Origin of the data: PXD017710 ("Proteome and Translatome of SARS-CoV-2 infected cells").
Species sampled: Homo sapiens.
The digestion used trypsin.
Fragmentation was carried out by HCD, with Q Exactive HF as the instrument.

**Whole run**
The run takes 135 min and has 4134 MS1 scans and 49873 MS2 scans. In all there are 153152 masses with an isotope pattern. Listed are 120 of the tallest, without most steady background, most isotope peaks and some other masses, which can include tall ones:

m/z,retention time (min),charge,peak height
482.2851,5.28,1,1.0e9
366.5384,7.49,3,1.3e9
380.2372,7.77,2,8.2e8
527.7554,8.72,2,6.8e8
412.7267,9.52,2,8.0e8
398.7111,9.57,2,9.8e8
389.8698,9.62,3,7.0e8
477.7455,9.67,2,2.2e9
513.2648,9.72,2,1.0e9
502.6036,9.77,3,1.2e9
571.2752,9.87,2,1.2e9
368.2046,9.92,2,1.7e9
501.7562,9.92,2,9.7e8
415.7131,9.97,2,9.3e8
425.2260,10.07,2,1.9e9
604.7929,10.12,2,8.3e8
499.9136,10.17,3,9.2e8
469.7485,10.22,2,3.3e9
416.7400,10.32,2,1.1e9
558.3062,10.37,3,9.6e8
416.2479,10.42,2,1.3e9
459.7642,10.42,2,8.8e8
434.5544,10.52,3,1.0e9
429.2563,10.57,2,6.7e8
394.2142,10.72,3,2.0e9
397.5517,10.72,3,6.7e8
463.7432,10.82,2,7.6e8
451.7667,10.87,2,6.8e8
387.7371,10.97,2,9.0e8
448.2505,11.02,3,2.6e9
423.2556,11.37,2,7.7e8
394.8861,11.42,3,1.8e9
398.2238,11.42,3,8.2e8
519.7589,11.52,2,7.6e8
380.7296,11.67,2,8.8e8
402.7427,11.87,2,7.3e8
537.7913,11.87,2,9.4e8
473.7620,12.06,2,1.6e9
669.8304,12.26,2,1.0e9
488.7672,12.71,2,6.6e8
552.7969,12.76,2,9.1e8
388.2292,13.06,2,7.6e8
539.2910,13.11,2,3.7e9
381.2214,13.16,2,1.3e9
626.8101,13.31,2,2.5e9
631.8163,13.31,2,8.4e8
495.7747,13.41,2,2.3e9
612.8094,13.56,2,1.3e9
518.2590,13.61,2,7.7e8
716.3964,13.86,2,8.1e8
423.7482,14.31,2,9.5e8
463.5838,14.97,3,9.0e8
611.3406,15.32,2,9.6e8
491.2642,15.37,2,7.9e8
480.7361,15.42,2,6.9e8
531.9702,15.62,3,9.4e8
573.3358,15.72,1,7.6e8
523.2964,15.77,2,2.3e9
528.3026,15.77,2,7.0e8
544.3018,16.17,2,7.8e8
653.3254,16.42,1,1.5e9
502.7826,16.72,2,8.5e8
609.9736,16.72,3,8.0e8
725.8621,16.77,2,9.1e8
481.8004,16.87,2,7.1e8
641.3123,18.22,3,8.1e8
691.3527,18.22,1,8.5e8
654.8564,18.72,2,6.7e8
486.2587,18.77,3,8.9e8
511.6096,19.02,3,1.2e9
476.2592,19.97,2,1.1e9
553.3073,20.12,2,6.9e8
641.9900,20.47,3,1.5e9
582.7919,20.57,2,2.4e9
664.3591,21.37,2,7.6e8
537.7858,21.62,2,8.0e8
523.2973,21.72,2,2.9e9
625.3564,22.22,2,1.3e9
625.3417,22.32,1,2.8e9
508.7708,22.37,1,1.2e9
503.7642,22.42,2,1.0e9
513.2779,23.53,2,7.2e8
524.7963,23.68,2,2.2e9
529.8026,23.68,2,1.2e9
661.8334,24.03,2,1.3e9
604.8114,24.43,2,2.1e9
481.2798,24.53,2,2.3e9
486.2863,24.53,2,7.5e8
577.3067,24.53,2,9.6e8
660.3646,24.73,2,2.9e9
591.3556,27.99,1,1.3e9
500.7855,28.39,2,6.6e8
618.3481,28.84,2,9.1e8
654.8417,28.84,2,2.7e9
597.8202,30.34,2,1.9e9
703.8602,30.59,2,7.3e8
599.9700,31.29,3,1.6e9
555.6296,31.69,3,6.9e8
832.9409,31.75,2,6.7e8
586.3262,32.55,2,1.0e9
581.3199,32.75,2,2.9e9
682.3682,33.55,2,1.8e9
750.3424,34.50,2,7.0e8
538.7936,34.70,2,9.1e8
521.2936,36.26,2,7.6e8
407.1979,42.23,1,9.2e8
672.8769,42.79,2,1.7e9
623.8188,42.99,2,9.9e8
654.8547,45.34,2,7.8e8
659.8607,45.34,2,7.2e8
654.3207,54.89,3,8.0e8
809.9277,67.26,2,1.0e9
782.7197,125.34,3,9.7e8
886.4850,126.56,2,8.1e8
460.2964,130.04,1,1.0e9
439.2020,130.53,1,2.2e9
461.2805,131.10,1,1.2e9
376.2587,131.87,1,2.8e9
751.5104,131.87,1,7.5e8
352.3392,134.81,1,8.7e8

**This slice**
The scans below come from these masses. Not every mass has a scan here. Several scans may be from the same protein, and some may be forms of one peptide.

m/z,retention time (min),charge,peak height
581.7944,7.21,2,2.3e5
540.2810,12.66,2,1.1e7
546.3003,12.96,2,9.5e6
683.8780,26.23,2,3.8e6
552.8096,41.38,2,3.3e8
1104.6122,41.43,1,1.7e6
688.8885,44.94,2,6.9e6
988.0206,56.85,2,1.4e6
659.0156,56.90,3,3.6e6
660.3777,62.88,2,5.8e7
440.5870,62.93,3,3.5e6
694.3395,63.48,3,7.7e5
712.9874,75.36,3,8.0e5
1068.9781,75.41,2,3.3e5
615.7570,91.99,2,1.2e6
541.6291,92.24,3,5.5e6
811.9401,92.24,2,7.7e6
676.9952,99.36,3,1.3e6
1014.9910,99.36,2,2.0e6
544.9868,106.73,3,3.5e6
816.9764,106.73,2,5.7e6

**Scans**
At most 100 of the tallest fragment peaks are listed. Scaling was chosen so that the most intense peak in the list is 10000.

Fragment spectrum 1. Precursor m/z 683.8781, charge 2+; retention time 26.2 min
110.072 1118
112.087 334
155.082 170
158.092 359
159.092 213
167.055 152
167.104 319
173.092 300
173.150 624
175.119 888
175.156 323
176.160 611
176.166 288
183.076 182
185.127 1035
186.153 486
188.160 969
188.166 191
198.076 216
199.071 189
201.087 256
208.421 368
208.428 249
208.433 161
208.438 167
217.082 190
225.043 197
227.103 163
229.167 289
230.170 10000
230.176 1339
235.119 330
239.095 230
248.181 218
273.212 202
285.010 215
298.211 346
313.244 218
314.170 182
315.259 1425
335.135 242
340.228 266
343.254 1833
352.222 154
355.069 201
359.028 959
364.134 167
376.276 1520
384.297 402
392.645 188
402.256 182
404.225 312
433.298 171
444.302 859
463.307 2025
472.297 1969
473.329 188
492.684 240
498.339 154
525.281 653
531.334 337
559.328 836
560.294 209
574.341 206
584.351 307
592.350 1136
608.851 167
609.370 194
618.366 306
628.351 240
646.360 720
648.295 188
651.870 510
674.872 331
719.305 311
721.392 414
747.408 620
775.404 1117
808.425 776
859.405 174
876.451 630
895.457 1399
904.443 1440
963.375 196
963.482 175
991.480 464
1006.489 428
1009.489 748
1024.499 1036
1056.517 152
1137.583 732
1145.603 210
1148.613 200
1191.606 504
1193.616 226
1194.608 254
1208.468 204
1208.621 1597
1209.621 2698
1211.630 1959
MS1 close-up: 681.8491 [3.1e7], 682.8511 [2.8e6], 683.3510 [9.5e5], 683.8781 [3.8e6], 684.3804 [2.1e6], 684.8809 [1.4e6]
Peptide: [TMT6plex]-LESSEESK[TMT6plex], very high, 99%
Protein: Rab proteins geranylgeranyltransferase component A 2 (CHML, P26374)
Peaks accounted for: cleaved tag 230.170; a1+ 315.259; b1+ 343.254; y1+ 376.276; a2+ 444.302; y2+ 463.307; b2+ 472.297; a3+ 531.334; b3+ 559.328; y3-H2O+ 574.341; y3+ 592.350; a4+ 618.366; b4-H2O+ 628.351; b4+ 646.360; parent-H2O++ 674.872; y4+ 721.392; a5+ 747.408; b5+ 775.404; y5+ 808.425; a6+ 876.451; y6+ 895.457; b6+ 904.443; a7+ 963.482; b7+ 991.480; y7-H2O+ 1006.489; y7+ 1024.499

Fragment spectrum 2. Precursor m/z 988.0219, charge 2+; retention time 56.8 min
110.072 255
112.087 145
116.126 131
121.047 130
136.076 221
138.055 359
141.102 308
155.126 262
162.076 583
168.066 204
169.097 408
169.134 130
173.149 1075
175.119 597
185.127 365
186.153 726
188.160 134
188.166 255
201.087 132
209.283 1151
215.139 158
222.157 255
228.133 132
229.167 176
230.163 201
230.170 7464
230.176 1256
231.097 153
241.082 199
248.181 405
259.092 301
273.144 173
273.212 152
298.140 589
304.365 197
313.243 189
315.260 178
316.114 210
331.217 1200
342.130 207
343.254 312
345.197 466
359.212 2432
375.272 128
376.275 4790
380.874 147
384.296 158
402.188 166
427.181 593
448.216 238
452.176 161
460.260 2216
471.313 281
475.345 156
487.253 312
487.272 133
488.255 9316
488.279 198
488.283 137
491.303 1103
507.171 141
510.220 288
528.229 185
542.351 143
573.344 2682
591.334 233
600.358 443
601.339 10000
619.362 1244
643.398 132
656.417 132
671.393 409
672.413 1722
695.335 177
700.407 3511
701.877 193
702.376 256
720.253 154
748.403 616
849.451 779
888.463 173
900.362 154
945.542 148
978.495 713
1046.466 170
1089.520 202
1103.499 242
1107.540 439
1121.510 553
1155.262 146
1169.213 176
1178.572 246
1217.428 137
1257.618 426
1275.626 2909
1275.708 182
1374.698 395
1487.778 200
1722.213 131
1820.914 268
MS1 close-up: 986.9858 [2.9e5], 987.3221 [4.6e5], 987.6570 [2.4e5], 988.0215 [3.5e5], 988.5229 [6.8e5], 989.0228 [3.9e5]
Peptide: [TMT6plex]-EELVPAEETEQDK[TMT6plex], very high, 99%
Protein: Inositol 1,4,5-trisphosphate-gated calcium channel ITPR1 (ITPR1, Q14643)
Peaks accounted for: int PA-CO 141.102; int PA 169.097; int AE 201.087; cleaved tag 230.170; int ET 231.097; int EE-H2O 241.082; int EE 259.092; int PAE 298.140; a1+ 331.217; b1+ 359.212; y1+ 376.275; int PAEE 427.181; a2+ 460.260; b2+ 488.255; y2+ 491.303; int PAEET 528.229; a3+ 573.344; b3+ 601.339; y3+ 619.362; a4+ 672.413; b4+ 700.407; y4+ 748.403; y5+ 849.451; y6+ 978.495; y7-H2O+ 1089.520; y7+ 1107.540; y8+ 1178.572; y9-H2O+ 1257.618; y9+ 1275.626; y10+ 1374.698; y11+ 1487.778

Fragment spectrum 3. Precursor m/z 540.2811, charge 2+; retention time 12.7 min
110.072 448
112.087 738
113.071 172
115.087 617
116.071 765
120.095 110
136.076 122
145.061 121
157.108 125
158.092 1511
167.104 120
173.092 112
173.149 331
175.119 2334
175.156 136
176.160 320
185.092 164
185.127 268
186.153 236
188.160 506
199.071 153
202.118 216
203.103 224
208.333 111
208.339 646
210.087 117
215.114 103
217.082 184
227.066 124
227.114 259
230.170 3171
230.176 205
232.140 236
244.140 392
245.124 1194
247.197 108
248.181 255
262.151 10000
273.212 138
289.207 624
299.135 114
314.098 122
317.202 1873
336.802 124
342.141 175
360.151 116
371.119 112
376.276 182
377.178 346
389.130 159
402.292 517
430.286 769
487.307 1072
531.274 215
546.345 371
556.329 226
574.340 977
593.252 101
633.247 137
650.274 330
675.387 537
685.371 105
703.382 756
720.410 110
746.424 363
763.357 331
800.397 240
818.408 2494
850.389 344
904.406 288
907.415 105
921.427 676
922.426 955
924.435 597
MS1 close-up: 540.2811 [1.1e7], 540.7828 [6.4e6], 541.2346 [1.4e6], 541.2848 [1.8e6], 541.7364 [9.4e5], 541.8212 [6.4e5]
Peptide: [TMT6plex]-SLGSEDSR, very high, 99%
Protein: Gasdermin-B (GSDMB, Q8TAX9)
Peaks accounted for: imm(R-NH3) 112.087; int GS 145.061; y1-H2O+ 157.108; y1-NH3+ 158.092; y1+ 175.119; int SE-H2O 199.071; int SE 217.082; cleaved tag 230.170; y2-H2O+ 244.140; y2-NH3+ 245.124; y2+ 262.151; a1+ 289.207; b1+ 317.202; y3-NH3+ 360.151; y3+ 377.178; int GSED 389.130; a2+ 402.292; b2+ 430.286; b3+ 487.307; parent-H2O++ 531.274; a4+ 546.345; b4-H2O+ 556.329; b4+ 574.340; y5+ 593.252; y6-NH3+ 633.247; y6+ 650.274; a5+ 675.387; b5-H2O+ 685.371; b5+ 703.382; y7+ 763.357; b6-H2O+ 800.397; b6+ 818.408

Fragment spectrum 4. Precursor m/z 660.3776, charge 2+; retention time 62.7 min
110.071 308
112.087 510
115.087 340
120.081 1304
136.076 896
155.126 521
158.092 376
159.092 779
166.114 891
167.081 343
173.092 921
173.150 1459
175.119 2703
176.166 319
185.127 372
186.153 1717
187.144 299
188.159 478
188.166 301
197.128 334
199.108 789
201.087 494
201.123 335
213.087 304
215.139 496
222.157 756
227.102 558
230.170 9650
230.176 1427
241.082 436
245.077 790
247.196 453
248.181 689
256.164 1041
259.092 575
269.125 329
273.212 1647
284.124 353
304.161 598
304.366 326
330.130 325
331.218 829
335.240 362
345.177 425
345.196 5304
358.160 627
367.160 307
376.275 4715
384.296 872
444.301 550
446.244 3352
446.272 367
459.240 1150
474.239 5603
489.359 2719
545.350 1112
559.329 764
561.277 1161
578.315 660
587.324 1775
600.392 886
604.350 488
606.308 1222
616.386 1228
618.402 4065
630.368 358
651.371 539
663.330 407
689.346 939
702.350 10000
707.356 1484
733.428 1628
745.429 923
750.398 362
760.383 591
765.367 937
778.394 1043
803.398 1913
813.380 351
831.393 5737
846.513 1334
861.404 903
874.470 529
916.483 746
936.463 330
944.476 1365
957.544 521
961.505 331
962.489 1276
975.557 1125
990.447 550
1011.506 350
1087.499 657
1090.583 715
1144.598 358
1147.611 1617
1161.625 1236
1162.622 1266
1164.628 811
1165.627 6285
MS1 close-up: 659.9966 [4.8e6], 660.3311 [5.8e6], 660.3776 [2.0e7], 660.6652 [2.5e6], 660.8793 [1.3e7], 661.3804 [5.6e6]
Peptide: [TMT6plex]-DELDELK[TMT6plex], very high, 99%
Protein: Plastin-3 (PLS3, P13797)
Peaks accounted for: cleaved tag 230.170; int DE 245.077; b1+ 345.196; int ELD 358.160; y1+ 376.275; a2+ 446.244; b2+ 474.239; y2+ 489.359; a3+ 559.329; b3+ 587.324; y3-H2O+ 600.392; y3+ 618.402; parent-H2O++ 651.371; b4+ 702.350; y4+ 733.428; a5+ 803.398; b5-H2O+ 813.380; b5+ 831.393; y5+ 846.513; a6+ 916.483; b6+ 944.476; y6-H2O+ 957.544; y6+ 975.557

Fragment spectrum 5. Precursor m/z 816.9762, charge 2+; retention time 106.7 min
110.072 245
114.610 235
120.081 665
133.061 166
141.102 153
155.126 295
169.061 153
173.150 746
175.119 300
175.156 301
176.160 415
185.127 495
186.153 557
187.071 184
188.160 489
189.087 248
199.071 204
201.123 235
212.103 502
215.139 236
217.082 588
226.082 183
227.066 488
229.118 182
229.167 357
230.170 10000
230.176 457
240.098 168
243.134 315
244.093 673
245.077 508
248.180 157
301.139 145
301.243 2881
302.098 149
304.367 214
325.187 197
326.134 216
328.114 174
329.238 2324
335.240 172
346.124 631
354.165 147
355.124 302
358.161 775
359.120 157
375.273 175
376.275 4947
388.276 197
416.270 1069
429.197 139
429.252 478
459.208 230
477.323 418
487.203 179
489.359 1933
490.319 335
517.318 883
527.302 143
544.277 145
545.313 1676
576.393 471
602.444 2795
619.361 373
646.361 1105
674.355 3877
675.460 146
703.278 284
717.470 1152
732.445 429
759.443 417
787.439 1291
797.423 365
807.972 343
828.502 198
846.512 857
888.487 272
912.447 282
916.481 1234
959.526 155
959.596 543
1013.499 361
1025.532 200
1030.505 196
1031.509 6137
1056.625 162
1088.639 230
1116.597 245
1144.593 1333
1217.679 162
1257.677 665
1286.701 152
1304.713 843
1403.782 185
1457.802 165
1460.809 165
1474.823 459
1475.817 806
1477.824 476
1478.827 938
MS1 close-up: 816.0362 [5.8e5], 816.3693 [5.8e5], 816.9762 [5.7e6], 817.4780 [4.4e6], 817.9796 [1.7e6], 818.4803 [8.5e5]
Peptide: [TMT6plex]-VSEEIEDIIK[TMT6plex], very high, 99%
Protein: Gamma-glutamylcyclotransferase (GGCT, O75223)
Peaks accounted for: int SE-CO 189.087; int SE-H2O 199.071; int DI-CO 201.123; int EI-CO 215.139; int SE 217.082; int ED-H2O 227.066; int DI 229.118; cleaved tag 230.170; int EI 243.134; int ED 245.077; a1+ 301.243; int SEE-H2O 328.114; b1+ 329.238; int SEE 346.124; int IED 358.161; y1+ 376.275; a2+ 388.276; b2+ 416.270; int SEEI 459.208; int EIED 487.203; y2+ 489.359; a3+ 517.318; b3-H2O+ 527.302; b3+ 545.313; y3+ 602.444; a4+ 646.361; b4+ 674.355; y4+ 717.470; a5+ 759.443; b5+ 787.439; parent-H2O++ 807.972; y5-H2O+ 828.502; y5+ 846.512; a6+ 888.487; b6+ 916.481; y6+ 959.596; b7-H2O+ 1013.499; b7+ 1031.509; y7+ 1088.639; a8+ 1116.597; b8+ 1144.593; y8+ 1217.679; b9+ 1257.677; y9-H2O+ 1286.701; y9+ 1304.713

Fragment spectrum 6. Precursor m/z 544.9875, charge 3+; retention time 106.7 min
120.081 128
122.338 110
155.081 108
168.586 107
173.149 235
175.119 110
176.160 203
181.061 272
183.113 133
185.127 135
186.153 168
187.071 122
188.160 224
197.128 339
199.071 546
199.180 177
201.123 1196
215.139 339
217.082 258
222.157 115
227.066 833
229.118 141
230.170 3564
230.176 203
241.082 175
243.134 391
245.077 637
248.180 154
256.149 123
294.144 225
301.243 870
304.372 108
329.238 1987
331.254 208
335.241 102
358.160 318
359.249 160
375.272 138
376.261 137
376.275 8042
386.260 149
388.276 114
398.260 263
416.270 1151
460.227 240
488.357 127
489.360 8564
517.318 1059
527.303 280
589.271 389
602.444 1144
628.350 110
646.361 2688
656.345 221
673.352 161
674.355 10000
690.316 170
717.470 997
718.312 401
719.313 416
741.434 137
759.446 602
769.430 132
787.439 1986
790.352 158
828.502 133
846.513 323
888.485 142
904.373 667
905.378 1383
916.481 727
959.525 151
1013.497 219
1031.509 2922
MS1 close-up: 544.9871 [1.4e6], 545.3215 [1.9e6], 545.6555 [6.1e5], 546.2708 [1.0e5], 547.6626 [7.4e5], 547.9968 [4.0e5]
Same neutral mass as scan 5, in a different charge state and at about the same time. The peaks in common include that scan's b5+, b6+, b7+, y1+, y2+, y3+, y4+ and y5+.
Peptide: [TMT6plex]-VSEEIEDIIK[TMT6plex], very high, 99%
Protein: Gamma-glutamylcyclotransferase (GGCT, O75223)
Peaks accounted for: int SE-H2O 199.071; int DI-CO 201.123; int EI-CO 215.139; int SE 217.082; int ED-H2O 227.066; int DI 229.118; cleaved tag 230.170; int EI 243.134; int ED 245.077; a1+ 301.243; b1+ 329.238; int IED 358.160; y1-NH3+ 359.249; y1+ 376.275; a2+ 388.276; b2-H2O+ 398.260; b2+ 416.270; y2+ 489.360; a3+ 517.318; b3-H2O+ 527.303; y3+ 602.444; a4+ 646.361; b4-H2O+ 656.345; b4+ 674.355; y4+ 717.470; a5+ 759.446; b5-H2O+ 769.430; b5+ 787.439; y5-H2O+ 828.502; y5+ 846.513; a6+ 888.485; b6+ 916.481; b7-H2O+ 1013.497; b7+ 1031.509

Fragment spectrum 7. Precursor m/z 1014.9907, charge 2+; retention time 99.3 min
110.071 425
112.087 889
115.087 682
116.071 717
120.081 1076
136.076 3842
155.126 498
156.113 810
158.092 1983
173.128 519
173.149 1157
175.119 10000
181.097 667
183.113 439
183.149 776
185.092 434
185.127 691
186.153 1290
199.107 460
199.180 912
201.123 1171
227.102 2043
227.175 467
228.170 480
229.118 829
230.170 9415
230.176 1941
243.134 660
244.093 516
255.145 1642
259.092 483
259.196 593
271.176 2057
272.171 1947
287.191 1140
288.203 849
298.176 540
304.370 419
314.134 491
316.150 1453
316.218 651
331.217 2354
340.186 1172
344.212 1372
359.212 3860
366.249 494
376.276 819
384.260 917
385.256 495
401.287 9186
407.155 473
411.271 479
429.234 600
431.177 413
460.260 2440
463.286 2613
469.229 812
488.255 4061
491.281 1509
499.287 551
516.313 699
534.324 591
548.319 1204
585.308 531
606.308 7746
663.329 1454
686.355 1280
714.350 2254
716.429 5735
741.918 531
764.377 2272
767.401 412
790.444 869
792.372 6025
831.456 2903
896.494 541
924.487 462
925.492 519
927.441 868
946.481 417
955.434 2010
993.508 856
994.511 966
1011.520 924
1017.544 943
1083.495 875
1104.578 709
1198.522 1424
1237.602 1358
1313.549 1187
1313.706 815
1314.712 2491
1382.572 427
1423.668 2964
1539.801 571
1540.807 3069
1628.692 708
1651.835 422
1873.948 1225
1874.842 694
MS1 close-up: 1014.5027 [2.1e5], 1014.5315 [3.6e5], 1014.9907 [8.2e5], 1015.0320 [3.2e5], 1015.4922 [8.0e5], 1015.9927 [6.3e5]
Peptide: [TMT6plex]-GGFDGEYQDDSLDLLR, very high, 99%
Protein: DnaJ homolog subfamily C member 21 (DNAJC21, Q5F1R6)
Peaks accounted for: imm(R-NH3) 112.087; imm(F) 120.081; imm(Y) 136.076; y1-NH3+ 158.092; int SL-CO 173.128; y1+ 175.119; int SL-H2O 183.113; int LL-CO 199.180; int SL 201.123; int LL 227.175; int LD 229.118; cleaved tag 230.170; int QD 244.093; a1+ 259.196; y2-NH3+ 271.176; b1+ 287.191; y2+ 288.203; int DSL 316.150; a2+ 316.218; b2+ 344.212; y3-NH3+ 384.260; y3+ 401.287; int YQD 407.155; int SLDL 429.234; int DDSL 431.177; a3+ 463.286; b3+ 491.281; y4-NH3+ 499.287; y4+ 516.313; b4+ 606.308; b5+ 663.329; y6+ 716.429; a6+ 764.377; b6+ 792.372; y7+ 831.456; a7+ 927.441; y8+ 946.481; b7+ 955.434; b8+ 1083.495; b9+ 1198.522; y10+ 1237.602; b10+ 1313.549; b11-H2O+ 1382.572; y12+ 1423.668; b13+ 1628.692
Probably mixed in: [TMT6plex]-EEPEPLSPELEYIPR, charge 2, m/z 1014.03; its peaks: y2+ 272.171; y3+ 385.256; b2+ 488.255; y4+ 548.319; b3+ 585.308; b4+ 714.350; y6+ 790.444; b6+ 924.487; b7+ 1011.520; y11+ 1313.706; y13+ 1539.801

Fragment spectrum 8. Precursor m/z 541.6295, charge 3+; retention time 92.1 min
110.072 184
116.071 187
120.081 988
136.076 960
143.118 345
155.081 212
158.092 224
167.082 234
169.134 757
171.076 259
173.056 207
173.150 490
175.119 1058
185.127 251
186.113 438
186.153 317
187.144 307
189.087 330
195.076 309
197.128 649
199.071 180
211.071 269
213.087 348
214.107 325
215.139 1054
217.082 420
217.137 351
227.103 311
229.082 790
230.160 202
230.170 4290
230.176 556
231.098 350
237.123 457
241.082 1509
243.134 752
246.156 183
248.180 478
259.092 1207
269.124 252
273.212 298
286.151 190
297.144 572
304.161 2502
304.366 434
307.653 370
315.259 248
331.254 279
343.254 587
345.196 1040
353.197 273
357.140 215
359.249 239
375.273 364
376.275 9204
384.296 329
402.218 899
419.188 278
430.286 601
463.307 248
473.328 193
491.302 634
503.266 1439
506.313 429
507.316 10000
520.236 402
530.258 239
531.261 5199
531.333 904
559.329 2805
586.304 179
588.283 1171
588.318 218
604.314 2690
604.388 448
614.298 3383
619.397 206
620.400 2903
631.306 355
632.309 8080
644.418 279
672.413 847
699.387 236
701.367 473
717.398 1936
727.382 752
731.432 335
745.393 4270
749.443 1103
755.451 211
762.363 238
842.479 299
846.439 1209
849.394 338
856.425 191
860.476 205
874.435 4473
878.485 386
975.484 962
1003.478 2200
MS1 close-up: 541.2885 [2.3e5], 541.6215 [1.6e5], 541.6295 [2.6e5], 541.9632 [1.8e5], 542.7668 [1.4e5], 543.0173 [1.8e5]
Peptide: [TMT6plex]-DGETLEELMK[TMT6plex], very high, 99%
Protein: Plastin-3 (PLS3, P13797)
Peaks accounted for: int TL-CO 187.144; int TL-H2O 197.128; int ET-H2O 213.087; int TL 215.139; cleaved tag 230.170; int ET 231.098; int EE-H2O 241.082; int LE 243.134; int EE 259.092; b1+ 345.196; y1-NH3+ 359.249; y1+ 376.275; b2+ 402.218; a3+ 503.266; y2+ 507.316; b3+ 531.261; a4+ 604.314; b4-H2O+ 614.298; y3+ 620.400; b4+ 632.309; a5+ 717.398; b5-H2O+ 727.382; y4-H2O+ 731.432; b5+ 745.393; y4+ 749.443; a6+ 846.439; b6-H2O+ 856.425; y5-H2O+ 860.476; b6+ 874.435; y5+ 878.485; a7+ 975.484; b7+ 1003.478
Probably mixed in: [TMT6plex]-ISELTSELTDER, charge 3, m/z 541.29; its peaks: y1+ 175.119; y2+ 304.161; y3+ 419.188; b2+ 430.286; y4+ 520.236; b3+ 559.329; b4+ 672.413; y6+ 762.363; y7+ 849.394

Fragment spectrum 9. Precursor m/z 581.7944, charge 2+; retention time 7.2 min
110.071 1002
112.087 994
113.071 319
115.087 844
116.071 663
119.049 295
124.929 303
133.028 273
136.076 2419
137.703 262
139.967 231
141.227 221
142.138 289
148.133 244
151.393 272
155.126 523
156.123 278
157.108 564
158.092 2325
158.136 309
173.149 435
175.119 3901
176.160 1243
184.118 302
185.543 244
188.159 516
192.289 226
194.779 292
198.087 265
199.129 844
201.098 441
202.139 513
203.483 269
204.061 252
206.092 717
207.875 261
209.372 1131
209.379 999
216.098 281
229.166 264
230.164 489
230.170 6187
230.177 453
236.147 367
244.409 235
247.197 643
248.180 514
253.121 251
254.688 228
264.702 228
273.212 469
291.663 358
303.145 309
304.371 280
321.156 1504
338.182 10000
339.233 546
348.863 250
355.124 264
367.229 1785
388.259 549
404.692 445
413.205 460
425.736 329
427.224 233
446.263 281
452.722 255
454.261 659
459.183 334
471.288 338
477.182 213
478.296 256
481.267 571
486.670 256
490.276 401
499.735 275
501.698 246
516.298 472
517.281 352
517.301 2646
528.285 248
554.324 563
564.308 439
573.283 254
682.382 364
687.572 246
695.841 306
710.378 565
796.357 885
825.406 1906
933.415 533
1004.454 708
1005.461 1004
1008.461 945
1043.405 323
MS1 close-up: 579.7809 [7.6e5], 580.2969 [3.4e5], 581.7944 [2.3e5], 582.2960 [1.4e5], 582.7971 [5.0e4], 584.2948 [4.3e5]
Peptide: [TMT6plex]-HSQQDYR, high, 95%
Protein: Inositol 1,4,5-trisphosphate-gated calcium channel ITPR1 (ITPR1, Q14643) (or a close relative)
Peaks accounted for: imm(H) 110.071; imm(R-NH3) 112.087; imm(Y) 136.076; y1-H2O+ 157.108; y1-NH3+ 158.092; y1+ 175.119; int SQ-H2O 198.087; int SQ 216.098; cleaved tag 230.170; y2-NH3+ 321.156; y2+ 338.182; a1+ 339.233; b1+ 367.229; b5-NH3++ 404.692; b5++ 413.205; b2+ 454.261; int SQQD 459.183; a3+ 554.324; b3-H2O+ 564.308; parent-NH3++ 573.283; a4+ 682.382; b4+ 710.378; y6+ 796.357; b5+ 825.406

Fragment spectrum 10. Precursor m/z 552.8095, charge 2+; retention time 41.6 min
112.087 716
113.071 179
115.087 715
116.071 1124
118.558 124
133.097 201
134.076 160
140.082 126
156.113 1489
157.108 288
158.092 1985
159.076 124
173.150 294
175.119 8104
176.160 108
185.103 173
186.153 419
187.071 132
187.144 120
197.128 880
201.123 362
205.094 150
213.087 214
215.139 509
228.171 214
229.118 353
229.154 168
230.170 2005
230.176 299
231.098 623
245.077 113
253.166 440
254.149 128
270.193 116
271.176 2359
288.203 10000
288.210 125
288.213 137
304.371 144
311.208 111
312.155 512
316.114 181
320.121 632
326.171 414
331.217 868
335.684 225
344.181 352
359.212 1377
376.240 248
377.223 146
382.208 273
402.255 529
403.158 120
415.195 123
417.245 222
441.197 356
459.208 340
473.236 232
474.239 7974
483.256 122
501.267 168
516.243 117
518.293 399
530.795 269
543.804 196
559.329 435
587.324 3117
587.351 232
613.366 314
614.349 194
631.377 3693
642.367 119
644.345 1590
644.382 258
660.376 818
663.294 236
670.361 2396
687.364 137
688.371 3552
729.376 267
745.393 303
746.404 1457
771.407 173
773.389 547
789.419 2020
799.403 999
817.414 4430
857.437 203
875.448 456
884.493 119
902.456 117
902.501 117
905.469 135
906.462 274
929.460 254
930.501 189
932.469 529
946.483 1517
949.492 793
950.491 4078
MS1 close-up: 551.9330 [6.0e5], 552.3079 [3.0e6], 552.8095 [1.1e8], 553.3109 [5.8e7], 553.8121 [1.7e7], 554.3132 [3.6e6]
Peptide: [TMT6plex]-EDLTEIR, very high, 99%
Protein: Putative ribosomal protein uL10-like (RPLP0P6, Q8NHW5) (or a close relative)
Peaks accounted for: imm(R-NH3) 112.087; y1-H2O+ 157.108; y1-NH3+ 158.092; y1+ 175.119; int LT-CO 187.144; int LT-H2O 197.128; int DL-CO 201.123; int TE-H2O 213.087; int LT 215.139; int DL 229.118; cleaved tag 230.170; int TE 231.098; y2-H2O+ 270.193; y2-NH3+ 271.176; y2+ 288.203; int LTE-H2O 326.171; a1+ 331.217; int LTE 344.181; b1+ 359.212; y3+ 417.245; int DLTE 459.208; b2+ 474.239; y4-NH3+ 501.267; y4+ 518.293; parent-H2O++ 543.804; a3+ 559.329; b3+ 587.324; y5-H2O+ 613.366; y5-NH3+ 614.349; y5+ 631.377; a4+ 660.376; b4-H2O+ 670.361; b4+ 688.371; y6-NH3+ 729.376; y6+ 746.404; a5+ 789.419; b5-H2O+ 799.403; b5+ 817.414; a6+ 902.501; b6+ 930.501

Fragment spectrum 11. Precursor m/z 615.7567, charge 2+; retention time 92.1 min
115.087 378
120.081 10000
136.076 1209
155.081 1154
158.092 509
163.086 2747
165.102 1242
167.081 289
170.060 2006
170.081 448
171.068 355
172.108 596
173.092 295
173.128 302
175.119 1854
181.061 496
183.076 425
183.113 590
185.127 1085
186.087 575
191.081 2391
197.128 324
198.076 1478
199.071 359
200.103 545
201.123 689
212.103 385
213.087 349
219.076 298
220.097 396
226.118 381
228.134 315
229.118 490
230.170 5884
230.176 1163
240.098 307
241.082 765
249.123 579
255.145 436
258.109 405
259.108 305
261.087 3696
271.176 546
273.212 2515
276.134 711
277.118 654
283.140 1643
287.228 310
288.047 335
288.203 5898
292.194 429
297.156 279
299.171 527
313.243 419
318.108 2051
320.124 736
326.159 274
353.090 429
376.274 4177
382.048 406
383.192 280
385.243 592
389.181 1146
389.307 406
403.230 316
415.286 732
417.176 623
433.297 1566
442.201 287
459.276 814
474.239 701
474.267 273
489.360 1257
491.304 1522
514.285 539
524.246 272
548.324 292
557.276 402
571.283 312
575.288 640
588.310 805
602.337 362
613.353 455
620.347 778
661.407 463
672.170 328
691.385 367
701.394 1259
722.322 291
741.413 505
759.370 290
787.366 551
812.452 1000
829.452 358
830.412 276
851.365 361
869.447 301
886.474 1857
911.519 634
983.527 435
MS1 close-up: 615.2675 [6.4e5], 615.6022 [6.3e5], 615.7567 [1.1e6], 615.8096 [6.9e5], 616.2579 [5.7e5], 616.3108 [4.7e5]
Peptide: no reliable match

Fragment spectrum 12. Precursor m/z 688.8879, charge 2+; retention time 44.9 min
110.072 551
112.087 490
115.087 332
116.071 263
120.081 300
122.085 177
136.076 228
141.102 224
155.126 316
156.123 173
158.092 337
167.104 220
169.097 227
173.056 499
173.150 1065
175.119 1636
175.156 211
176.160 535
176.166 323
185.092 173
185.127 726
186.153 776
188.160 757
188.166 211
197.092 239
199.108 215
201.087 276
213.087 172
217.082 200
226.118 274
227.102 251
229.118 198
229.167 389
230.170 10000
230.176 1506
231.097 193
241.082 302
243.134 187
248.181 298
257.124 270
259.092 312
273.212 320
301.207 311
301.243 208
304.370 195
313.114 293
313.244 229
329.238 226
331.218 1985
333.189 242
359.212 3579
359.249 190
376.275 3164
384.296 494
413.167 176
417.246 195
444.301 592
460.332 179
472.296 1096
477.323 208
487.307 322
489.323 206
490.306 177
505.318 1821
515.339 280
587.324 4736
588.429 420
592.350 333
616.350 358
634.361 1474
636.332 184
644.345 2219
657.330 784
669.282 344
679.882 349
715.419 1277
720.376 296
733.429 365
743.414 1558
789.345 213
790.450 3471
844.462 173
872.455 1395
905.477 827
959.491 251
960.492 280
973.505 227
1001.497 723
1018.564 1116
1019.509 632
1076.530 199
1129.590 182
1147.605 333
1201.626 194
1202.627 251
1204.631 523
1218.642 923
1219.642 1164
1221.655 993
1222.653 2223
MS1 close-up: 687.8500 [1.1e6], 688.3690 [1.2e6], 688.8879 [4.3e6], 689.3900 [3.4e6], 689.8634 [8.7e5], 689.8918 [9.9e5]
Peptide: [TMT6plex]-ELDGVEEK[TMT6plex], very high, 99%
Protein: Unconventional myosin-XIX (MYO19, Q96H55)
Peaks accounted for: int DG 173.056; int LD 229.118; cleaved tag 230.170; int EE-CO 231.097; int EE-H2O 241.082; int EE 259.092; a1+ 331.218; b1+ 359.212; y1-NH3+ 359.249; y1+ 376.275; a2+ 444.301; b2+ 472.296; y2-H2O+ 487.307; y2+ 505.318; b3+ 587.324; y3-H2O+ 616.350; y3+ 634.361; b4+ 644.345; parent-H2O++ 679.882; y4-H2O+ 715.419; y4+ 733.429; b5+ 743.414; y5+ 790.450; a6+ 844.462; b6+ 872.455; y6+ 905.477; a7+ 973.505; b7+ 1001.497; y7+ 1018.564

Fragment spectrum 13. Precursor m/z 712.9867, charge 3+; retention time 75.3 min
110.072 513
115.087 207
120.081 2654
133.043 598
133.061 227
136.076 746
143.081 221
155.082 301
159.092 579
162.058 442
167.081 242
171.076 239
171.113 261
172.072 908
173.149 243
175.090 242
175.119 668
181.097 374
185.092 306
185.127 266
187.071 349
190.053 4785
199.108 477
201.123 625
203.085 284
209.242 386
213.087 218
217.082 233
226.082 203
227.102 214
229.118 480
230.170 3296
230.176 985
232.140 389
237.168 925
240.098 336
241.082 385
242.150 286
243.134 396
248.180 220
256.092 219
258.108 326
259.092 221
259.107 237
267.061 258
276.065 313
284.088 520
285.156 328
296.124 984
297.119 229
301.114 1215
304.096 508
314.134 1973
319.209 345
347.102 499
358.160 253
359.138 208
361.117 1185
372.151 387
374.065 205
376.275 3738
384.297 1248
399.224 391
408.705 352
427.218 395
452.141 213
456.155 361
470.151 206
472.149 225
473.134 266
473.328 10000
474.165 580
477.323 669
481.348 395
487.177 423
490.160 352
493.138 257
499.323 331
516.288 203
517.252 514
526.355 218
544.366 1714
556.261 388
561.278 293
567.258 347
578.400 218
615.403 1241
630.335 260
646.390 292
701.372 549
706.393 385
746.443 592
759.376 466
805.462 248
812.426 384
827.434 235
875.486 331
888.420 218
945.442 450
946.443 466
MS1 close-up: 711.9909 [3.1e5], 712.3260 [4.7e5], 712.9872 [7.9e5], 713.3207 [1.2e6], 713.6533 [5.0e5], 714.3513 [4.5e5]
Peptide: [Acetyl]-M[Oxidation]NGEADC[Carbamidomethyl]PTDLEMAAPK[TMT6plex], very high, 99%
Protein: Nucleolar transcription factor 1 (UBTF, P17480)
Peaks accounted for: imm(C(cam)) 133.043; a1+ 162.058; b1+ 190.053; cleaved tag 230.170; y2++ 237.168; b2-CH4SO+ 240.098; int GEA 258.108; int PTD-H2O 296.124; b3-CH4SO+ 297.119; int NGE 301.114; b2+ 304.096; int PTD 314.134; int ADC[Carbamidomethyl] 347.102; int DLE 358.160; int C[Carbamidomethyl]PT 359.138; b3+ 361.117; int NGEA 372.151; y1+ 376.275; int PTDL 427.218; b4-H2O+ 472.149; b4-NH3+ 473.134; y2+ 473.328; int DC[Carbamidomethyl]PT 474.165; b4+ 490.160; y3-H2O+ 526.355; y3+ 544.366; int PTDLE 556.261; y4+ 615.403; y5+ 746.443; y6+ 875.486

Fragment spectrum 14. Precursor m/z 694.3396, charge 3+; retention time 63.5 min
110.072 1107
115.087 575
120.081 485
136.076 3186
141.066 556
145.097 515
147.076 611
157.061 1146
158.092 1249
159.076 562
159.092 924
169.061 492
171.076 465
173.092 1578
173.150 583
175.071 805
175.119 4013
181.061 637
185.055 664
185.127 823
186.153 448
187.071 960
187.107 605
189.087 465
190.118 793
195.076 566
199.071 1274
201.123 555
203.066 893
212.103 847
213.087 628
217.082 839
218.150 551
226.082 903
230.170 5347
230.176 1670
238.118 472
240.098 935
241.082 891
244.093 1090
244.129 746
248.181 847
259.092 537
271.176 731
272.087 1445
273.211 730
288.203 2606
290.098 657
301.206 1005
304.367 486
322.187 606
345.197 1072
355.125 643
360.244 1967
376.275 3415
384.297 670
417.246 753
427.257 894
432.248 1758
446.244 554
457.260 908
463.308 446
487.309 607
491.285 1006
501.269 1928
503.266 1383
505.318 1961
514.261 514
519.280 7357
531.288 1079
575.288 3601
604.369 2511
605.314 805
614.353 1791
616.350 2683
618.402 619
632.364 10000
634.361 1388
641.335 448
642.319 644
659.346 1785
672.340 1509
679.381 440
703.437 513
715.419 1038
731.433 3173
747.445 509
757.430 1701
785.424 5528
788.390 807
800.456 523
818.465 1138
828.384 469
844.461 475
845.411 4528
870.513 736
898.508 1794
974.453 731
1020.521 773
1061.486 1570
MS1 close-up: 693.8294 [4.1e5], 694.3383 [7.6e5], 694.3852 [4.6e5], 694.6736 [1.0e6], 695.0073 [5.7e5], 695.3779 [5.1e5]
Peptide: [TMT6plex]-AMSLVSSDSEGEQNELR, very high, 99%
Protein: Inositol 1,4,5-trisphosphate-gated calcium channel ITPR1 (ITPR1, Q14643)
Peaks accounted for: y1-NH3+ 158.092; y1+ 175.119; cleaved tag 230.170; y2-NH3+ 271.176; int SSD-H2O 272.087; a1+ 273.211; y2+ 288.203; int SSD 290.098; b1+ 301.206; y3+ 417.246; b2+ 432.248; a3+ 491.285; b3-H2O+ 501.269; y4-NH3+ 514.261; b3+ 519.280; y4+ 531.288; a4+ 604.369; b4-H2O+ 614.353; b4+ 632.364; y5-H2O+ 641.335; y5-NH3+ 642.319; y5+ 659.346; a5+ 703.437; b5+ 731.433; y6+ 788.390; b6-H2O+ 800.456; b6+ 818.465; y7-NH3+ 828.384; y7+ 845.411; y8+ 974.453; b8+ 1020.521; y9+ 1061.486

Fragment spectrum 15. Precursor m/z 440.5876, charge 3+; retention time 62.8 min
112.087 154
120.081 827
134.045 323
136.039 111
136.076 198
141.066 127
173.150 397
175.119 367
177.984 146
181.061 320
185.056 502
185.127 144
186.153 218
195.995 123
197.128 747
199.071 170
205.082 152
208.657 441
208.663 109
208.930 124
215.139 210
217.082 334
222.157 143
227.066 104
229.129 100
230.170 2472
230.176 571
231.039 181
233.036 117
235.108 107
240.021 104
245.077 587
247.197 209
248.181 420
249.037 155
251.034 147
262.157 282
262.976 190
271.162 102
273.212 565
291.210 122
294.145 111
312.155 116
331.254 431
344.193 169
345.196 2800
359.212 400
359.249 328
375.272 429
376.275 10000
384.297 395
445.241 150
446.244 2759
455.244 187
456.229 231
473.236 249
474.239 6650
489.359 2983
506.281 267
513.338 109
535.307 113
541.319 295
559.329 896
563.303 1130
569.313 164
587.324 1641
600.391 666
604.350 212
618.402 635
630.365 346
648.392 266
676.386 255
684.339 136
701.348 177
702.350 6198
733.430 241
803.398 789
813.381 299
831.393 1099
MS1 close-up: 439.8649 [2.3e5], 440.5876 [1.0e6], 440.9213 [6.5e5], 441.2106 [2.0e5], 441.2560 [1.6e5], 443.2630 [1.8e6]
The same neutral mass as scan 4, in a different charge state and at about the same time. The peaks in common include scan 4's b2+, b3+, b4+, b5+, y1+, y2+, y3+ and y4+.
Peptide: [TMT6plex]-DELDELK[TMT6plex], very high, 99%
Protein: Plastin-3 (PLS3, P13797)
Peaks accounted for: int DE-CO 217.082; int DE-H2O 227.066; cleaved tag 230.170; int DE 245.077; b1+ 345.196; y1-NH3+ 359.249; y1+ 376.275; a2+ 446.244; b2-H2O+ 456.229; b2+ 474.239; y2+ 489.359; a3+ 559.329; b3-H2O+ 569.313; b3+ 587.324; y3-H2O+ 600.391; y3+ 618.402; b4-H2O+ 684.339; b4+ 702.350; y4+ 733.430; a5+ 803.398; b5-H2O+ 813.381; b5+ 831.393

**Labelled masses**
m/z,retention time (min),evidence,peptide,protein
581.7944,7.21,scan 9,[TMT6plex]-HSQQDYR,ITPR1 (or a close relative)
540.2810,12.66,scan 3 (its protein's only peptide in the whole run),[TMT6plex]-SLGSEDSR,GSDMB (rests on one peptide)
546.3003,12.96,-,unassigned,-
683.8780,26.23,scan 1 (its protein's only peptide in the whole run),[TMT6plex]-LESSEESK[TMT6plex],CHML (rests on one peptide)
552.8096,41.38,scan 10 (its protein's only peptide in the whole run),[TMT6plex]-EDLTEIR,RPLP0P6 (or a close relative) (rests on one peptide)
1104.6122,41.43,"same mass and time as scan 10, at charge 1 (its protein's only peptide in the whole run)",[TMT6plex]-EDLTEIR,RPLP0P6 (or a close relative) (rests on one peptide)
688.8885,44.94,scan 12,[TMT6plex]-ELDGVEEK[TMT6plex],MYO19
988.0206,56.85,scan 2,[TMT6plex]-EELVPAEETEQDK[TMT6plex],ITPR1
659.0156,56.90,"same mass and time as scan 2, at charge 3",[TMT6plex]-EELVPAEETEQDK[TMT6plex],ITPR1
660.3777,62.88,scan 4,[TMT6plex]-DELDELK[TMT6plex],PLS3
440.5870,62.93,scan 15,[TMT6plex]-DELDELK[TMT6plex],PLS3
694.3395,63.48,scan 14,[TMT6plex]-AMSLVSSDSEGEQNELR,ITPR1
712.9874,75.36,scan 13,[Acetyl]-M[Oxidation]NGEADC[Carbamidomethyl]PTDLEMAAPK[TMT6plex],UBTF
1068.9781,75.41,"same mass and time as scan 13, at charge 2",[Acetyl]-M[Oxidation]NGEADC[Carbamidomethyl]PTDLEMAAPK[TMT6plex],UBTF
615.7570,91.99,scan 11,unassigned,-
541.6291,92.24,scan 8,[TMT6plex]-DGETLEELMK[TMT6plex],PLS3
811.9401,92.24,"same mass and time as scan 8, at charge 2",[TMT6plex]-DGETLEELMK[TMT6plex],PLS3
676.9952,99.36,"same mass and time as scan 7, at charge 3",[TMT6plex]-GGFDGEYQDDSLDLLR,DNAJC21
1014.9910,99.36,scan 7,[TMT6plex]-GGFDGEYQDDSLDLLR,DNAJC21
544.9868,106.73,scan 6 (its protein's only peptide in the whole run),[TMT6plex]-VSEEIEDIIK[TMT6plex],GGCT (rests on one peptide)
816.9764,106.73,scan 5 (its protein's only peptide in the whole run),[TMT6plex]-VSEEIEDIIK[TMT6plex],GGCT (rests on one peptide)

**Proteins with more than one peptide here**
- Scans 2, 9 and 14: 3 peptides of Inositol 1,4,5-trisphosphate-gated calcium channel ITPR1 (ITPR1, Q14643). These scans cover residues 562-568, 2520-2532 and 2688-2704 of its 2758 residues. 1 of the peptides could also come from a close relative.
- Scans 4, 8 and 15: 2 peptides of Plastin-3 (PLS3, P13797). These scans cover residues 12-18 and 257-266 of its 630 residues.